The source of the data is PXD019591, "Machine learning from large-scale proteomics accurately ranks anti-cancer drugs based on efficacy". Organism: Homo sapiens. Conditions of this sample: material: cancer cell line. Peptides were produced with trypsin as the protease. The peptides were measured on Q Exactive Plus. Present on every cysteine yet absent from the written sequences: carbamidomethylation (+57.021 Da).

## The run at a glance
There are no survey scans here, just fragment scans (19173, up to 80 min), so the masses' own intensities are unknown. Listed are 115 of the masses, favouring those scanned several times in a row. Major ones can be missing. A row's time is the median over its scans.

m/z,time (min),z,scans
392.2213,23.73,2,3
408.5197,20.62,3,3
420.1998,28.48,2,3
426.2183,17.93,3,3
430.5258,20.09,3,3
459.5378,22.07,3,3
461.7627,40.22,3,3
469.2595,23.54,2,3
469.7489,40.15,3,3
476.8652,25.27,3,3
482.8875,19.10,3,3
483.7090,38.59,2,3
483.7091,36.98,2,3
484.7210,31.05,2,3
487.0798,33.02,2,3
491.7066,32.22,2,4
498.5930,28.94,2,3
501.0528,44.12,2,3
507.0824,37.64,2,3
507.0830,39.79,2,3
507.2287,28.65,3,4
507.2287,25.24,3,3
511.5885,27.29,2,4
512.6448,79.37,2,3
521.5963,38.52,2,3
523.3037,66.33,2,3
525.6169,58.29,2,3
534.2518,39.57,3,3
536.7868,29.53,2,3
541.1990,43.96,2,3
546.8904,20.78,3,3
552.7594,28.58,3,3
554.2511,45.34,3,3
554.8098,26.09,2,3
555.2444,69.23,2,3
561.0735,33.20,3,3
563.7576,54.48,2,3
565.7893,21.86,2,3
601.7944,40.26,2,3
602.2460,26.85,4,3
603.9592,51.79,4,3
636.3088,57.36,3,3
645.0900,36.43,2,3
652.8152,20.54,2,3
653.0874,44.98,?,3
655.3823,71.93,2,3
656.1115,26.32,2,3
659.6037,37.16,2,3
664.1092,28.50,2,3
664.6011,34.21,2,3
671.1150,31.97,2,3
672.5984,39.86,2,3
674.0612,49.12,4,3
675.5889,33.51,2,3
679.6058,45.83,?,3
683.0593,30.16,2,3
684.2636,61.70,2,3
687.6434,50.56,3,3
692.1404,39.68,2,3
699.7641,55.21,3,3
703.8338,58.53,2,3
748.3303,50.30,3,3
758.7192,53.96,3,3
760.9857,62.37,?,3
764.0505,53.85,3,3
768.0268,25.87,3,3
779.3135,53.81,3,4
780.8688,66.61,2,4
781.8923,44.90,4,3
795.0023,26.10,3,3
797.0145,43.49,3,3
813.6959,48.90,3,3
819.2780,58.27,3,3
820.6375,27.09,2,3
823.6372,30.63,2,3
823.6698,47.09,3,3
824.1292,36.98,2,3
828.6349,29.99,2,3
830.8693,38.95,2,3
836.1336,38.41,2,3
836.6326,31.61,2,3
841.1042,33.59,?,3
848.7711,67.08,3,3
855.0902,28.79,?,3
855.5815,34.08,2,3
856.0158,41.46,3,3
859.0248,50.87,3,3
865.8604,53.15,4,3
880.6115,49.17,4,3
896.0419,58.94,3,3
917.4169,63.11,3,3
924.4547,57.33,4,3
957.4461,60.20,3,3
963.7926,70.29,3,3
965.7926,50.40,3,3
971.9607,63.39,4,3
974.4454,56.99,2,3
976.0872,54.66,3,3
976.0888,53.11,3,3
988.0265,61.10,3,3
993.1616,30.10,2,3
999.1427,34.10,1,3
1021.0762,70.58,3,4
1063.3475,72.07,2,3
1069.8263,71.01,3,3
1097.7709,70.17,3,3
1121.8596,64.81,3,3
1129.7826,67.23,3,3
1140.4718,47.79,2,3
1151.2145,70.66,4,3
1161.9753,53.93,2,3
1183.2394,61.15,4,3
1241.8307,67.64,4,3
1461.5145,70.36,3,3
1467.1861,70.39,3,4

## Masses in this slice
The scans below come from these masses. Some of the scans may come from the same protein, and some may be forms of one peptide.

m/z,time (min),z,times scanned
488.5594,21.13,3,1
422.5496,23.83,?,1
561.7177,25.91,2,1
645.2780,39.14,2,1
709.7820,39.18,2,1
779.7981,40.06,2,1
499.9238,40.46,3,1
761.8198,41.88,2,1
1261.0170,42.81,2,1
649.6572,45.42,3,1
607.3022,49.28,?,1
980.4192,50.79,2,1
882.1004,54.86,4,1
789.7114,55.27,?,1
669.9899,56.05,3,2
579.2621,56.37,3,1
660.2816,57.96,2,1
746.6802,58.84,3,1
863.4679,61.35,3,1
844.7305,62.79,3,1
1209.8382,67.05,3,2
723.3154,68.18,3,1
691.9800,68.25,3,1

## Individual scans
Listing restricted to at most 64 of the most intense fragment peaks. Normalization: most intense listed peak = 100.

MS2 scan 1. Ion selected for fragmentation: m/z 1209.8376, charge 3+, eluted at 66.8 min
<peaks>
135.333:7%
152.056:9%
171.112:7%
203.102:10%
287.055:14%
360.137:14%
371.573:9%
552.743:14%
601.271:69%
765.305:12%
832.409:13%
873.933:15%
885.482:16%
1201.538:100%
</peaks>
Annotated peaks: 765.305 = y7+, 552.743 = y10++, 1201.538 = y11+, 601.271 = y11++, 171.112 = b2+
Best candidate: LGLGIDEDDPTADDTS(ph)AAVTEEMPPLEGDDDTSR, long shot, 20% or LGLGIDEDDPTADDTSAAVT(ph)EEMPPLEGDDDTSR, long shot, 15% or LGLGIDEDDPT(ph)ADDTSAAVTEEMPPLEGDDDTSR, long shot, 15% or LGLGIDEDDPTADDT(ph)SAAVTEEMPPLEGDDDTSR, long shot, 10%
Positional isomers that this scan does not fully resolve.
Source protein: Heat shock protein HSP 90-alpha (HSP90AA1, P07900), if the peptide is right

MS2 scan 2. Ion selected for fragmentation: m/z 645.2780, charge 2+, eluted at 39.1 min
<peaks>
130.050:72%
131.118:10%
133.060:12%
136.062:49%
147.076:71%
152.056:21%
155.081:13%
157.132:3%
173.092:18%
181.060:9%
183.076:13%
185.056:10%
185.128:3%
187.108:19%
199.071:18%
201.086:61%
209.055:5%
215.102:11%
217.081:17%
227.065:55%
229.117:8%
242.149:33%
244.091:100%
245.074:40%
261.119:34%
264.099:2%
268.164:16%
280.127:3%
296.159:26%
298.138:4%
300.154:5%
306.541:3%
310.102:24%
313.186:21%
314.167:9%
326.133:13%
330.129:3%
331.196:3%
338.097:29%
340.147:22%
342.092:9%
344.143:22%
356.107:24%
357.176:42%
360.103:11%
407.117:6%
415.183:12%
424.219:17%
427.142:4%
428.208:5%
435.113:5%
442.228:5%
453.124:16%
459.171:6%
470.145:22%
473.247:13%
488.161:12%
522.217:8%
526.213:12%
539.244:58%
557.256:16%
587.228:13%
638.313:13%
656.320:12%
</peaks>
Annotated peaks: 147.076 = y1+, 261.119 = y2+, 201.086 = b2+, 314.167 = b3+, 442.228 = b4+, 557.256 = b5+, 656.320 = b6+, 130.050 = y1-NH3+, 244.091 = y2-NH3+, 488.161 = y4-NH3+, 183.076 = b2-H2O+, 296.159 = b3-H2O+, 424.219 = b4-H2O+, 539.244 = b5-H2O+, 638.313 = b6-H2O+, 173.092 = a2+, 157.132 = int. AL-CO, 185.128 = int. AL, 187.108 = int. DV-CO, 215.102 = int. DV, 217.081 = int. ED-CO, 227.065 = int. ED-H2O, 229.117 = int. VE, 242.149 = int. LQ, 245.074 = int. ED, 313.186 = int. ALQ, 326.133 = int. DVE-H2O, 344.143 = int. DVE, 357.176 = int. LQD, 459.171 = int. DVED
Best candidate: EALQDVEDENQ, near certain, 99%
Source protein: 14-3-3 protein epsilon (YWHAE, P62258)

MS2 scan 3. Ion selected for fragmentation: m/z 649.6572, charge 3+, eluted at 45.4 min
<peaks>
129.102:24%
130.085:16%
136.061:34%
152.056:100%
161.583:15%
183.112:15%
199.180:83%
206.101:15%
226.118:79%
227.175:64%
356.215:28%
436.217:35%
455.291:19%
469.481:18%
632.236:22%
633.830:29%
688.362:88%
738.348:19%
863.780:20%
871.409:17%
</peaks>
Annotated peaks: 688.362 = y7+, 227.175 = b2+, 356.215 = b3+, 455.291 = b4+, 129.102 = y1-H2O+, 130.085 = y1-NH3+, 871.409 = y9-H3PO4+, 436.217 = y9-H3PO4++, 633.830 = y13-H3PO4++, 199.180 = a2+, 226.118 = int. QP
Best candidate: LLEVQPQVANS(ph)PSSAAQK, very likely, 90%
Source protein: EH domain-binding protein 1 (EHBP1, Q8NDI1)

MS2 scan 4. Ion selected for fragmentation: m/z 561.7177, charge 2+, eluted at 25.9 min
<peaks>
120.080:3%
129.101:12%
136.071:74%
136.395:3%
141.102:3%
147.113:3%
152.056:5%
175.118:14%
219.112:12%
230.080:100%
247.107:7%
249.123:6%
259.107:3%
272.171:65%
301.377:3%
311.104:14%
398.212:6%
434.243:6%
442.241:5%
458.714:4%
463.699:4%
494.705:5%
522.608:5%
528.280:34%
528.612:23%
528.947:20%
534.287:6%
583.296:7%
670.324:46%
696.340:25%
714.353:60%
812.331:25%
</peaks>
Annotated peaks: 175.118 = y1+, 272.171 = y2+, 812.331 = y7+, 311.104 = b2+, 442.241 = y4-H3PO4+, 714.353 = y7-H3PO4+, 247.107 = b2-CH4SO+
Best candidate: YM(ox)SGQTS(ph)PR, very likely, 90%
Source protein: Rab5 GDP/GTP exchange factor (RABGEF1, Q9UJ41)

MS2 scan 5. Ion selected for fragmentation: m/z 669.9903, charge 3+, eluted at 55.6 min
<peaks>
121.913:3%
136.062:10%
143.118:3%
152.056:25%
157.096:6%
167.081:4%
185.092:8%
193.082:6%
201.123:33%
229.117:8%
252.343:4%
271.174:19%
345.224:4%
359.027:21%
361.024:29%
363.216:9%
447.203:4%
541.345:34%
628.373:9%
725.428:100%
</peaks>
Annotated peaks: 345.224 = y3+, 541.345 = y5+, 271.174 = y5++, 628.373 = y6+, 725.428 = y7+, 363.216 = y7++, 229.117 = b2+, 201.123 = a2+, 157.096 = int. PS-CO, 167.081 = int. PS-H2O, 185.092 = int. PS
Best candidate: DLSTS(ph)PKPS(ph)PIPSPVLGR, toss-up, 50% or DLS(ph)TSPKPS(ph)PIPSPVLGR, long shot, 10% or DLS(ph)TS(ph)PKPSPIPSPVLGR, long shot, 10% or DLST(ph)SPKPS(ph)PIPSPVLGR, long shot, 5%
Positional isomers that this scan does not fully resolve.
Source protein: EH domain-binding protein 1 (EHBP1, Q8NDI1), if the peptide is right

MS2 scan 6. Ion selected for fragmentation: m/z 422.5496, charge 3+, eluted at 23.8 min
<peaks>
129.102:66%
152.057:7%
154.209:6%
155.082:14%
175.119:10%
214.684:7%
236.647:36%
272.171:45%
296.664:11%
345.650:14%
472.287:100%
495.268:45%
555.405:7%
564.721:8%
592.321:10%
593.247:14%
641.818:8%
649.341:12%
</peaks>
Annotated peaks: 175.119 = y1+, 272.171 = y2+, 472.287 = y4+, 236.647 = y4++
Best candidate: CEFLPFLSPR, long shot, 30%
Source protein: Dihydropyrimidine dehydrogenase [NADP(+)] (DPYD, Q12882), if the peptide is right

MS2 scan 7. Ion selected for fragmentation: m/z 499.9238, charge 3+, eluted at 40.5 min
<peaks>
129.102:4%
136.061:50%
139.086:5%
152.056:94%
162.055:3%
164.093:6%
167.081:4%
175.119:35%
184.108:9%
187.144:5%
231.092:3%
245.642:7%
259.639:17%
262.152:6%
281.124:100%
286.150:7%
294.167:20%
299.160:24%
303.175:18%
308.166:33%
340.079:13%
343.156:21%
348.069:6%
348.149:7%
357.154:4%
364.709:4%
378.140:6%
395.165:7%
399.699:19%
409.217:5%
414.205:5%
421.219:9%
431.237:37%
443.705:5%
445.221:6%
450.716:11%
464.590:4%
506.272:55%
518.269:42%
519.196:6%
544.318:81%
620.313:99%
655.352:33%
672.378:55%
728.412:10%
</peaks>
Annotated peaks: 175.119 = y1+, 303.175 = y2+, 431.237 = y3+, 544.318 = y4+, 672.378 = y5+, 519.196 = b4+, 357.154 = b6++, 286.150 = y2-NH3+, 414.205 = y3-NH3+, 655.352 = y5-NH3+, 421.219 = b4-H3PO4+, 518.269 = b5-H3PO4+, 259.639 = b5-H3PO4++, 308.166 = b6-H3PO4++, 348.149 = b6-H2O++, 728.412 = b7-H3PO4+, 364.709 = b7-H3PO4++, 187.144 = a2+
Best candidate: TLHS(ph)PPLQLQQR, very likely, 90% or T(ph)LHSPPLQLQQR, long shot, 10%
Positional isomers that this scan does not fully resolve.
Source protein: Inositol hexakisphosphate and diphosphoinositol-pentakisphosphate kinase 1 (PPIP5K1, Q6PFW1)

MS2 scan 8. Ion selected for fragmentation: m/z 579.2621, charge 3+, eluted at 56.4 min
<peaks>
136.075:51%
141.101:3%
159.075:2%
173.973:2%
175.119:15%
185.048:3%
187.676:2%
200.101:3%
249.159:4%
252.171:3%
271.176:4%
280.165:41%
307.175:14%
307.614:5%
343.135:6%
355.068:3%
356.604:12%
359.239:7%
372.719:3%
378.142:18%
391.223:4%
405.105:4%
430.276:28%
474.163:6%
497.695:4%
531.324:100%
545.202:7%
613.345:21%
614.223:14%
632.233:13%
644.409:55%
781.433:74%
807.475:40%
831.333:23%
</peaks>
Annotated peaks: 175.119 = y1+, 359.239 = y3+, 430.276 = y4+, 531.324 = y5+, 644.409 = y6+, 807.475 = y7+, 271.176 = y2-NH3+, 474.163 = b5-H3PO4+, 545.202 = b6-H3PO4+, 632.233 = b7-H3PO4+, 831.333 = b9-H3PO4+, 159.075 = int. AS, 200.101 = int. AQ, 136.075 = Y immonium
Best candidate: AS(ph)GEM(ox)ASAQYITAALR, toss-up, 60% or ASGEM(ox)AS(ph)AQYITAALR, long shot, 35%
Positional isomers that this scan does not fully resolve.
Source protein: Ubiquitin carboxyl-terminal hydrolase 14 (USP14, P54578)

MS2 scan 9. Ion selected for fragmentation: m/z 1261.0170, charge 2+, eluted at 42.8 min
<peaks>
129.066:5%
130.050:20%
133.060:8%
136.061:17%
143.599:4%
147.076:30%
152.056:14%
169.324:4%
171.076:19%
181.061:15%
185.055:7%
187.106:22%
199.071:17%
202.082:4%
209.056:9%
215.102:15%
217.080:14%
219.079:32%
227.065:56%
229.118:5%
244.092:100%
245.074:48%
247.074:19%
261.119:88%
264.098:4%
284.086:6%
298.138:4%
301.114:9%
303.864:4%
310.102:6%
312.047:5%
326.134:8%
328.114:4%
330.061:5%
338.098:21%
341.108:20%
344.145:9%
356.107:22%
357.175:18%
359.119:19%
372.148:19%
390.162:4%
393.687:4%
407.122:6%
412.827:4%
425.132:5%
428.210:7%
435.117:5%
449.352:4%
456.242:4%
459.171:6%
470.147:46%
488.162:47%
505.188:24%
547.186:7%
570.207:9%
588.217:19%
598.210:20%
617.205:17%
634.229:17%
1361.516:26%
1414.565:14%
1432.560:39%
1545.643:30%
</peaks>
Against scan 2, the neutral mass is about 1231.48 Da heavier. Recurring here: that scan's y1+ and y2+. Shifted by that mass: scan 2's b2+ to 1432.560 (b13+ here), b3+ to 1545.643 (b14+ here).
Annotated peaks: 147.076 = y1+, 261.119 = y2+, 390.162 = y3+, 505.188 = y4+, 634.229 = y5+, 247.074 = b2+, 1361.516 = b12+, 1432.560 = b13+, 1545.643 = b14+, 129.066 = y1-H2O+, 130.050 = y1-NH3+, 244.092 = y2-NH3+, 372.148 = y3-H2O+, 488.162 = y4-NH3+, 617.205 = y5-NH3+, 219.079 = a2+, 187.106 = int. DV-CO, 215.102 = int. DV, 217.080 = int. ED-CO, 227.065 = int. ED-H2O, 229.118 = int. VE, 245.074 = int. ED, 301.114 = int. QGD, 326.134 = int. DVE-H2O, 341.108 = int. DEN-H2O, 344.145 = int. DVE, 357.175 = int. LQD, 359.119 = int. DEN, 428.210 = int. ALQD, 456.242 = int. LQDV, 459.171 = int. DVED
Best candidate: DMQGDGEEQNKEALQDVEDENQ, very likely, 90%
Source protein: 14-3-3 protein epsilon (YWHAE, P62258)

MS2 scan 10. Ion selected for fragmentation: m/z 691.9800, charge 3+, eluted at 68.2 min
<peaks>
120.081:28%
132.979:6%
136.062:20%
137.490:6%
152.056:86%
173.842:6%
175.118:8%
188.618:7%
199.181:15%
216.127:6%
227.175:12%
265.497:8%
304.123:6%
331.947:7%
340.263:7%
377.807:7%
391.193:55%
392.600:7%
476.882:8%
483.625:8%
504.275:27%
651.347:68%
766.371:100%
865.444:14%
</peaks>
Annotated peaks: 175.118 = y1+, 391.193 = y3+, 504.275 = y4+, 651.347 = y5+, 766.371 = y6+, 865.444 = y7+, 227.175 = b2+, 340.263 = b3+, 199.181 = a2+, 120.081 = F immonium
Best candidate: LLLAEDS(ph)EEEVDFLSER, near certain, 99%
Source protein: Mediator of DNA damage checkpoint protein 1 (MDC1, Q14676)

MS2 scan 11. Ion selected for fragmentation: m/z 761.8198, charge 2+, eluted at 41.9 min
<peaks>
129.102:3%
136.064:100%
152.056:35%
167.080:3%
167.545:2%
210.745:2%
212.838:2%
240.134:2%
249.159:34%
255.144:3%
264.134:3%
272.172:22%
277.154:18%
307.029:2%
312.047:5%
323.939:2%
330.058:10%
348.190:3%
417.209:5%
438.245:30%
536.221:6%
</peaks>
Annotated peaks: 272.172 = y2+, 536.221 = y4+, 277.154 = b2+, 348.190 = b3+, 255.144 = y2-NH3+, 438.245 = y4-H3PO4+, 417.209 = b4-H3PO4+, 249.159 = a2+
Best candidate: YIAS(ph)VQGSTPS(ph)PR, likely, 65% or YIASVQGST(ph)PS(ph)PR, long shot, 15% or YIASVQGS(ph)TPS(ph)PR, long shot, 10%
Positional isomers that this scan does not fully resolve.
Source protein: E3 SUMO-protein ligase RanBP2 (RANBP2, P49792)

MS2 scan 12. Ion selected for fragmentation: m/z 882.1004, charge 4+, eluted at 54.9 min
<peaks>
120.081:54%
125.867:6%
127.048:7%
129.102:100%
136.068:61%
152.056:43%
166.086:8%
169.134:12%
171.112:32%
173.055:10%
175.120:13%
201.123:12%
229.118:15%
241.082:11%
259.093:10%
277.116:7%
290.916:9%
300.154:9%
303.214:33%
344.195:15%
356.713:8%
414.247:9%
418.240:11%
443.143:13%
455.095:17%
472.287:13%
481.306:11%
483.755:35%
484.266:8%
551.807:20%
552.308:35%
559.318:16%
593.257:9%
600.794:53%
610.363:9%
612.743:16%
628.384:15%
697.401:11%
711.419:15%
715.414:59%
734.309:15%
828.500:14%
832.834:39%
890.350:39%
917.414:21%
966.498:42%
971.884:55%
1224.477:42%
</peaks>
Annotated peaks: 303.214 = y2+, 418.240 = y3+, 481.306 = b5+, 628.384 = b6+, 715.414 = b7+, 828.500 = b8+, 1224.477 = y11-H3PO4+, 612.743 = y11-H3PO4++, 610.363 = b6-H2O+, 697.401 = b7-H2O+, 129.102 = a2+, 344.195 = int. PVF, 120.081 = F immonium
Best candidate: GVKPVFSIGDEEEY(ph)DTDEIDS(ph)SSMSDDDRK, long shot, 10% or GVKPVFSIGDEEEYDT(ph)DEIDS(ph)SSMSDDDRK, long shot, 10% or GVKPVFSIGDEEEY(ph)DTDEIDSSSMS(ph)DDDRK, long shot, 10% or GVKPVFSIGDEEEY(ph)DTDEIDSSS(ph)MSDDDRK, long shot, 5%
Positional isomers that this scan does not fully resolve.
Source protein: TBC1 domain family member 23 (TBC1D23, Q9NUY8), if the peptide is right

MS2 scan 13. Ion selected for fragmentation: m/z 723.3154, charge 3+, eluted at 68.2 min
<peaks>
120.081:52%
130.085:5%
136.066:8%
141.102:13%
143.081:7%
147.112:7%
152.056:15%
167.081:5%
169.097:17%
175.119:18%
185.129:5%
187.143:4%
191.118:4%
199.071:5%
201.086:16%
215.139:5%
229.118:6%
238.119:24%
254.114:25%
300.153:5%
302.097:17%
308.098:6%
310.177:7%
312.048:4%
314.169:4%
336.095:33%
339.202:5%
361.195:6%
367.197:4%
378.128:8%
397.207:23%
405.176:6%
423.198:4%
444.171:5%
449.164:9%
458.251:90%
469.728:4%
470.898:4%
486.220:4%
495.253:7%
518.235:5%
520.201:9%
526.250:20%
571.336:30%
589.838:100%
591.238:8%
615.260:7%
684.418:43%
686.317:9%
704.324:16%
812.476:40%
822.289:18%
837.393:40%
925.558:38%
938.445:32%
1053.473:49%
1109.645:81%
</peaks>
Annotated peaks: 147.112 = y1+, 310.177 = y2+, 397.207 = y3+, 526.250 = y4+, 822.289 = y6+, 143.081 = b2+, 405.176 = b4+, 520.201 = b5+, 591.238 = b6+, 704.324 = b7+, 130.085 = y1-NH3+, 837.393 = y7-H3PO4+, 938.445 = y8-H3PO4+, 469.728 = y8-H3PO4++, 1053.473 = y9-H3PO4+, 686.317 = b7-H2O+, 300.153 = int. DAI, 302.097 = int. DDA, 314.169 = int. IAE, 378.128 = int. FDD, 449.164 = int. AFDD, 120.081 = F immonium
Best candidate: AAFDDAIAELDTLS(ph)EESYK, near certain, 99%
Source protein: 14-3-3 protein epsilon (YWHAE, P62258)

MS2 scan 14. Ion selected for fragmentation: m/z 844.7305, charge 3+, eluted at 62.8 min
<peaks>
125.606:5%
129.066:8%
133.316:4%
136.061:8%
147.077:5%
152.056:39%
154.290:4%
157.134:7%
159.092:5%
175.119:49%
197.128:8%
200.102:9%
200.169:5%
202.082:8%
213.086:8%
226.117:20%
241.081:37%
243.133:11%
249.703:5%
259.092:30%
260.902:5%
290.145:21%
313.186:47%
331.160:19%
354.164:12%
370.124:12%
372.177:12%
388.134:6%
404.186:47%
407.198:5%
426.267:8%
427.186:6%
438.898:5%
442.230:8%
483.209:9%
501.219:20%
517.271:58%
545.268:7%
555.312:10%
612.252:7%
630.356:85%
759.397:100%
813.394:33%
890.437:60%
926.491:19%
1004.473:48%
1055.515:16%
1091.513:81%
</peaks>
Annotated peaks: 175.119 = y1+, 290.145 = y2+, 404.186 = y3+, 517.271 = y4+, 630.356 = y5+, 759.397 = y6+, 890.437 = y7+, 1004.473 = y8+, 1091.513 = y9+, 313.186 = b3+, 426.267 = b4+, 555.312 = b5+, 813.394 = b7+, 1055.515 = b9+, 157.134 = a2+, 200.102 = int. AQ, 202.082 = int. SN, 241.081 = int. EE-H2O, 243.133 = int. LE, 259.092 = int. EE, 354.164 = int. LEE-H2O, 370.124 = int. EEE-H2O, 372.177 = int. LEE, 388.134 = int. EEE, 442.230 = int. AQLE, 501.219 = int. LEEE
Best candidate: IAQLEEELEEEQSNMELLNDR, near certain, 99%
Source protein: Myosin-10 (MYH10, P35580)

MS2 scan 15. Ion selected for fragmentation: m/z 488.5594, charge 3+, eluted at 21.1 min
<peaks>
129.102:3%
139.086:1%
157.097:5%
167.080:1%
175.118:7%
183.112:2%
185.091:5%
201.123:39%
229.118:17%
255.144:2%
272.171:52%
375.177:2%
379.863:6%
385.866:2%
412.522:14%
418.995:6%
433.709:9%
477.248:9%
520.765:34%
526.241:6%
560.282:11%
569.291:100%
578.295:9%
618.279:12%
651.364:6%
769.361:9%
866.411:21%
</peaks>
Annotated peaks: 175.118 = y1+, 272.171 = y2+, 375.177 = y6++, 526.241 = y9++, 618.279 = y11++, 412.522 = y11+++, 229.118 = b2+, 255.144 = y2-NH3+, 651.364 = y6-H3PO4+, 477.248 = y9-H3PO4++, 520.765 = y10-H3PO4++, 569.291 = y11-H3PO4++, 201.123 = a2+, 157.097 = int. PS-CO, 167.080 = int. PS-H2O, 185.091 = int. PS
Best candidate: VEPSSQSPGRS(ph)PR, near certain, 98%
Source protein: ELKS/Rab6-interacting/CAST family member 1 (ERC1, Q8IUD2)

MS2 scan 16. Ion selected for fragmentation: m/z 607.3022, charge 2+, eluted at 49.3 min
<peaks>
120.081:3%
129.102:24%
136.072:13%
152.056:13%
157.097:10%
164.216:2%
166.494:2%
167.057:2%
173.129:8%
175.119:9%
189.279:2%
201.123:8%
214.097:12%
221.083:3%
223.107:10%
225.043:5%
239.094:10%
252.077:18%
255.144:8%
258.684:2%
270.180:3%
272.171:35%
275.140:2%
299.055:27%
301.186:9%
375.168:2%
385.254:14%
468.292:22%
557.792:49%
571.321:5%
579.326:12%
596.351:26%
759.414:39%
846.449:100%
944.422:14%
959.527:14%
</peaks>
Annotated peaks: 175.119 = y1+, 272.171 = y2+, 385.254 = y3+, 944.422 = y7+, 157.097 = b2+, 270.180 = b3+, 255.144 = y2-NH3+, 468.292 = y4-H3PO4+, 596.351 = y5-H3PO4+, 759.414 = y6-H3PO4+, 846.449 = y7-H3PO4+, 959.527 = y8-H3PO4+, 129.102 = a2+, 173.129 = int. IS-CO, 201.123 = int. IS
Best candidate: GVISYQT(ph)LPR, near certain, 99%
Source protein: Pleckstrin homology domain-containing family A member 5 (PLEKHA5, Q9HAU0)

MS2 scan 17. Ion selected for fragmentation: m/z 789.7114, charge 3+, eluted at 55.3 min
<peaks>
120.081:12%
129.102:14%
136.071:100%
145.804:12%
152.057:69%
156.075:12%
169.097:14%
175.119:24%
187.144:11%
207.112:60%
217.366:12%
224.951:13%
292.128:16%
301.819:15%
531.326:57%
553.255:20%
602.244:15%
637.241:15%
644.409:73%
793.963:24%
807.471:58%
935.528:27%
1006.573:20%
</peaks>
Annotated peaks: 175.119 = y1+, 531.326 = y5+, 644.409 = y6+, 807.471 = y7+, 935.528 = y8+, 1006.573 = y9+, 292.128 = b3+, 602.244 = b11++, 553.255 = b11-H3PO4++, 207.112 = a2+
Best candidate: YAGALRAS(ph)GEM(ox)ASAQYITAALR, very likely, 85%
Source protein: Ubiquitin carboxyl-terminal hydrolase 14 (USP14, P54578)

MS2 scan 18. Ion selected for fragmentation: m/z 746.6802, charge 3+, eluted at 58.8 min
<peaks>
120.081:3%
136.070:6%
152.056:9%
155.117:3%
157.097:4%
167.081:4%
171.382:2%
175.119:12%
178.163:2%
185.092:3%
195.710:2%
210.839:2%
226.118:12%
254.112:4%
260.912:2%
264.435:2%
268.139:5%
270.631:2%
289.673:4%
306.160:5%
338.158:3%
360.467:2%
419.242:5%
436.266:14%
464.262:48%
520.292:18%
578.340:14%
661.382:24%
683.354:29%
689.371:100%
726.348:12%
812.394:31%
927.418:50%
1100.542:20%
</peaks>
Annotated peaks: 175.119 = y1+, 306.160 = y2+, 419.242 = y3+, 520.292 = y4+, 683.354 = y5+, 812.394 = y6+, 927.418 = y7+, 268.139 = b2+, 464.262 = b4+, 689.371 = b6+, 726.348 = y13-H3PO4++, 1100.542 = b11-H3PO4+, 436.266 = a4+, 661.382 = a6+, 157.097 = int. PS-CO, 167.081 = int. PS-H2O, 185.092 = int. PS, 226.118 = int. PQ
Best candidate: (pyro)-QRPVPQPSS(ph)ASLDEYTLMR, toss-up, 40% or (pyro)-QRPVPQPS(ph)SASLDEYTLMR, long shot, 35% or (pyro)-QRPVPQPSSAS(ph)LDEYTLMR, long shot, 20%
Positional isomers that this scan does not fully resolve.
Source protein: Insulin receptor substrate 2 (IRS2, Q9Y4H2)

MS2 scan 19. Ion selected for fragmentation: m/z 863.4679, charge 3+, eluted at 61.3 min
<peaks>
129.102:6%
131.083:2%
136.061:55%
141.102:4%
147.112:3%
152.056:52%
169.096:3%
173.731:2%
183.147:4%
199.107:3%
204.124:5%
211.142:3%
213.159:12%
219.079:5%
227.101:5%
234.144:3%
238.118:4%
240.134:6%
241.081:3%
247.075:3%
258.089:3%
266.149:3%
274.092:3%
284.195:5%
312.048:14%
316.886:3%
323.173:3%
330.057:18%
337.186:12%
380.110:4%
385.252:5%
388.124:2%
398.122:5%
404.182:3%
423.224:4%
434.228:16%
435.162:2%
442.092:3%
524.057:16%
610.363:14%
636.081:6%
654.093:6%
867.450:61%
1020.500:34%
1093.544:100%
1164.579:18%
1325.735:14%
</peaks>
Annotated peaks: 385.252 = y3+, 610.363 = y5+, 867.450 = y7+, 434.228 = y7++, 1093.544 = y9+, 1164.579 = y10+, 213.159 = b2+, 284.195 = b3+, 1325.735 = b14+, 141.102 = int. AP-CO, 169.096 = int. AP, 183.147 = int. PL-CO, 199.107 = int. PE-CO, 211.142 = int. PL, 227.101 = int. PE, 258.089 = int. PC, 323.173 = int. PQP, 423.224 = int. PLPD
Best candidate: VLAPLPDPGPPSLAVAPEPCPQPLR, very likely, 90%
Source protein: Interferon regulatory factor 3 (IRF3, Q14653)

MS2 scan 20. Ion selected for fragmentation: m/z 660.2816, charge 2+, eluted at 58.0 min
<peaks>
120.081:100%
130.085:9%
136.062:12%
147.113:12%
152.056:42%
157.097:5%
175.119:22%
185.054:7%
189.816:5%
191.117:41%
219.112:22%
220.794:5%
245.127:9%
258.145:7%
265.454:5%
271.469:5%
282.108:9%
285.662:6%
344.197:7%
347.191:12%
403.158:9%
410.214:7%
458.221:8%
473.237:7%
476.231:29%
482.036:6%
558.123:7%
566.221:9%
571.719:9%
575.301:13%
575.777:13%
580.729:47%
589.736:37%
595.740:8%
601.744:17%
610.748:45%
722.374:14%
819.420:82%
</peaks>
Annotated peaks: 147.113 = y1+, 347.191 = y3+, 476.231 = y4+, 575.301 = y5+, 722.374 = y6+, 819.420 = y7+, 410.214 = y7++, 219.112 = b2+, 130.085 = y1-NH3+, 258.145 = y2-H2O+, 458.221 = y4-H2O+, 575.777 = y10-H3PO4++, 403.158 = b4-H3PO4+, 191.117 = a2+, 245.127 = int. PF, 344.197 = int. PFV, 473.237 = int. PFVE, 120.081 = F immonium
Best candidate: AFS(ph)DPFVEAEK, near certain, 99%
Source protein: Heat shock 70 kDa protein 4 (HSPA4, P34932)

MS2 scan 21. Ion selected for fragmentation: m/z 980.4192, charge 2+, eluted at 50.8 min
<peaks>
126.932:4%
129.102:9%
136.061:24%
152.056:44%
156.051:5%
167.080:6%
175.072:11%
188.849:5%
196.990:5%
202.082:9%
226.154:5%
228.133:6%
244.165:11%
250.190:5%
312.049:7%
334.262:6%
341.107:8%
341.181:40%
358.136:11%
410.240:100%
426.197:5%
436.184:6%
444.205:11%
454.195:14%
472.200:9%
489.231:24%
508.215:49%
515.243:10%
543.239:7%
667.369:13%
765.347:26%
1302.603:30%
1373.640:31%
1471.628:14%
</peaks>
Annotated peaks: 244.165 = y2+, 508.215 = y4+, 765.347 = y7+, 1471.628 = y14+, 175.072 = b2+, 489.231 = b5+, 129.102 = y1-H2O+, 226.154 = y2-H2O+, 410.240 = y4-H3PO4+, 667.369 = y7-H3PO4+, 1302.603 = y13-H3PO4+, 1373.640 = y14-H3PO4+, 358.136 = b4-H2O+, 472.200 = b5-NH3+, 543.239 = b6-NH3+, 202.082 = int. SN, 228.133 = int. NL
Best candidate: SSSNLAGNDDSFGSLPS(ph)PK, very likely, 90%
Source protein: Isoform 6 of Rho GTPase-activating protein 7 (DLC1, Q96QB1-6) (or a close relative)

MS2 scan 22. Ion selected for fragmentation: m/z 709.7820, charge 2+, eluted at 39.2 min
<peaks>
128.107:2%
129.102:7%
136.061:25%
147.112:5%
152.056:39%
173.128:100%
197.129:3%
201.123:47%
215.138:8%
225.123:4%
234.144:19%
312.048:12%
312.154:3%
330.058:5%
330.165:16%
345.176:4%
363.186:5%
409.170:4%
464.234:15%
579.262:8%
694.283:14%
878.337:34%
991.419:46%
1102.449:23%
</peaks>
Annotated peaks: 147.112 = y1+, 234.144 = y2+, 363.186 = y3+, 464.234 = y4+, 579.262 = y5+, 694.283 = y6+, 201.123 = b2+, 330.165 = b3+, 129.102 = y1-H2O+, 345.176 = y3-H2O+, 878.337 = y8-H3PO4+, 991.419 = y9-H3PO4+, 312.154 = b3-H2O+, 173.128 = a2+
Best candidate: SLELS(ph)DDDTESK, near certain, 99%
Source protein: Myosin-10 (MYH10, P35580)

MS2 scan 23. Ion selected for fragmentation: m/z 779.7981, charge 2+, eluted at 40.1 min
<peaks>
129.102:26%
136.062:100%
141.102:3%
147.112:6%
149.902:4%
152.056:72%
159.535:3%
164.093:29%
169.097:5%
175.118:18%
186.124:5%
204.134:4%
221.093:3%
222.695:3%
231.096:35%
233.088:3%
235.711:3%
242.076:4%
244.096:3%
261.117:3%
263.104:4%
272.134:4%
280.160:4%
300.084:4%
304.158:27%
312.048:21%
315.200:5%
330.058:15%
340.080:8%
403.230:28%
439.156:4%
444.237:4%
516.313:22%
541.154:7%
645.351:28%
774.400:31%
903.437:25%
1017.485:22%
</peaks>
Annotated peaks: 175.118 = y1+, 304.158 = y2+, 403.230 = y3+, 516.313 = y4+, 645.351 = y5+, 774.400 = y6+, 903.437 = y7+, 1017.485 = y8+, 242.076 = b3-H2O+
Best candidate: SGDS(ph)DNEEELVER, likely, 70% or S(ph)GDSDNEEELVER, long shot, 30%
Positional isomers that this scan does not fully resolve.
Source protein: RNA-binding protein 5 (RBM5, P52756)

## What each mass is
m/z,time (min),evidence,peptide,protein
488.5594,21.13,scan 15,VEPSSQSPGRS(ph)PR,ERC1
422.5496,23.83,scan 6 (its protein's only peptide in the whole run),CEFLPFLSPR (only a guess),"DPYD, if the peptide is right (rests on one peptide)"
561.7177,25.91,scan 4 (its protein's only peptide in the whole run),YM(ox)SGQTS(ph)PR,RABGEF1 (rests on one peptide)
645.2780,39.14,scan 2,EALQDVEDENQ,YWHAE
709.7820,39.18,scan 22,SLELS(ph)DDDTESK,MYH10
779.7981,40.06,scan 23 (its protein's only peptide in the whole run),SGDS(ph)DNEEELVER (site uncertain),RBM5 (rests on one peptide)
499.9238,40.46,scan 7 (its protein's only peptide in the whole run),TLHS(ph)PPLQLQQR (site uncertain),PPIP5K1 (rests on one peptide)
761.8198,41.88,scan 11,YIAS(ph)VQGSTPS(ph)PR (site uncertain),RANBP2
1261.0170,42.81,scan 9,DMQGDGEEQNKEALQDVEDENQ,YWHAE
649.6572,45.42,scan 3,LLEVQPQVANS(ph)PSSAAQK,EHBP1
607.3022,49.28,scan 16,GVISYQT(ph)LPR,PLEKHA5
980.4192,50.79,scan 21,SSSNLAGNDDSFGSLPS(ph)PK,DLC1 (or a close relative)
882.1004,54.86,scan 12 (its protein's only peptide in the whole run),GVKPVFSIGDEEEY(ph)DTDEIDS(ph)SSMSDDDRK (only a guess),"TBC1D23, if the peptide is right (rests on one peptide)"
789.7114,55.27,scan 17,YAGALRAS(ph)GEM(ox)ASAQYITAALR,USP14
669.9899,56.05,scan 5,DLSTS(ph)PKPS(ph)PIPSPVLGR (uncertain),"EHBP1, if the peptide is right"
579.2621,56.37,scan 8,AS(ph)GEM(ox)ASAQYITAALR (site uncertain),USP14
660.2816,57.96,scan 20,AFS(ph)DPFVEAEK,HSPA4
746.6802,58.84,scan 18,(pyro)-QRPVPQPSS(ph)ASLDEYTLMR (site uncertain),IRS2
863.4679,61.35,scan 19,VLAPLPDPGPPSLAVAPEPCPQPLR,IRF3
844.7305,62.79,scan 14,IAQLEEELEEEQSNMELLNDR,MYH10
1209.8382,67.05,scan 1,LGLGIDEDDPTADDTS(ph)AAVTEEMPPLEGDDDTSR (only a guess),"HSP90AA1, if the peptide is right"
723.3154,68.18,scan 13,AAFDDAIAELDTLS(ph)EESYK,YWHAE
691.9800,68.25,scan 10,LLLAEDS(ph)EEEVDFLSER,MDC1

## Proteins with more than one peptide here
- Scans 2, 9 and 13: 3 peptides of 14-3-3 protein epsilon (YWHAE, P62258). These scans cover residues 197-215 and 234-255 of its 255 residues.
- Scans 8 and 17: 2 peptides of Ubiquitin carboxyl-terminal hydrolase 14 (USP14, P54578). These scans cover residues 136-157 of its 494 residues.
- Scans 14 and 22: 2 peptides of Myosin-10 (MYH10, P35580). These scans cover residues 1738-1758 and 1952-1963 of its 1976 residues.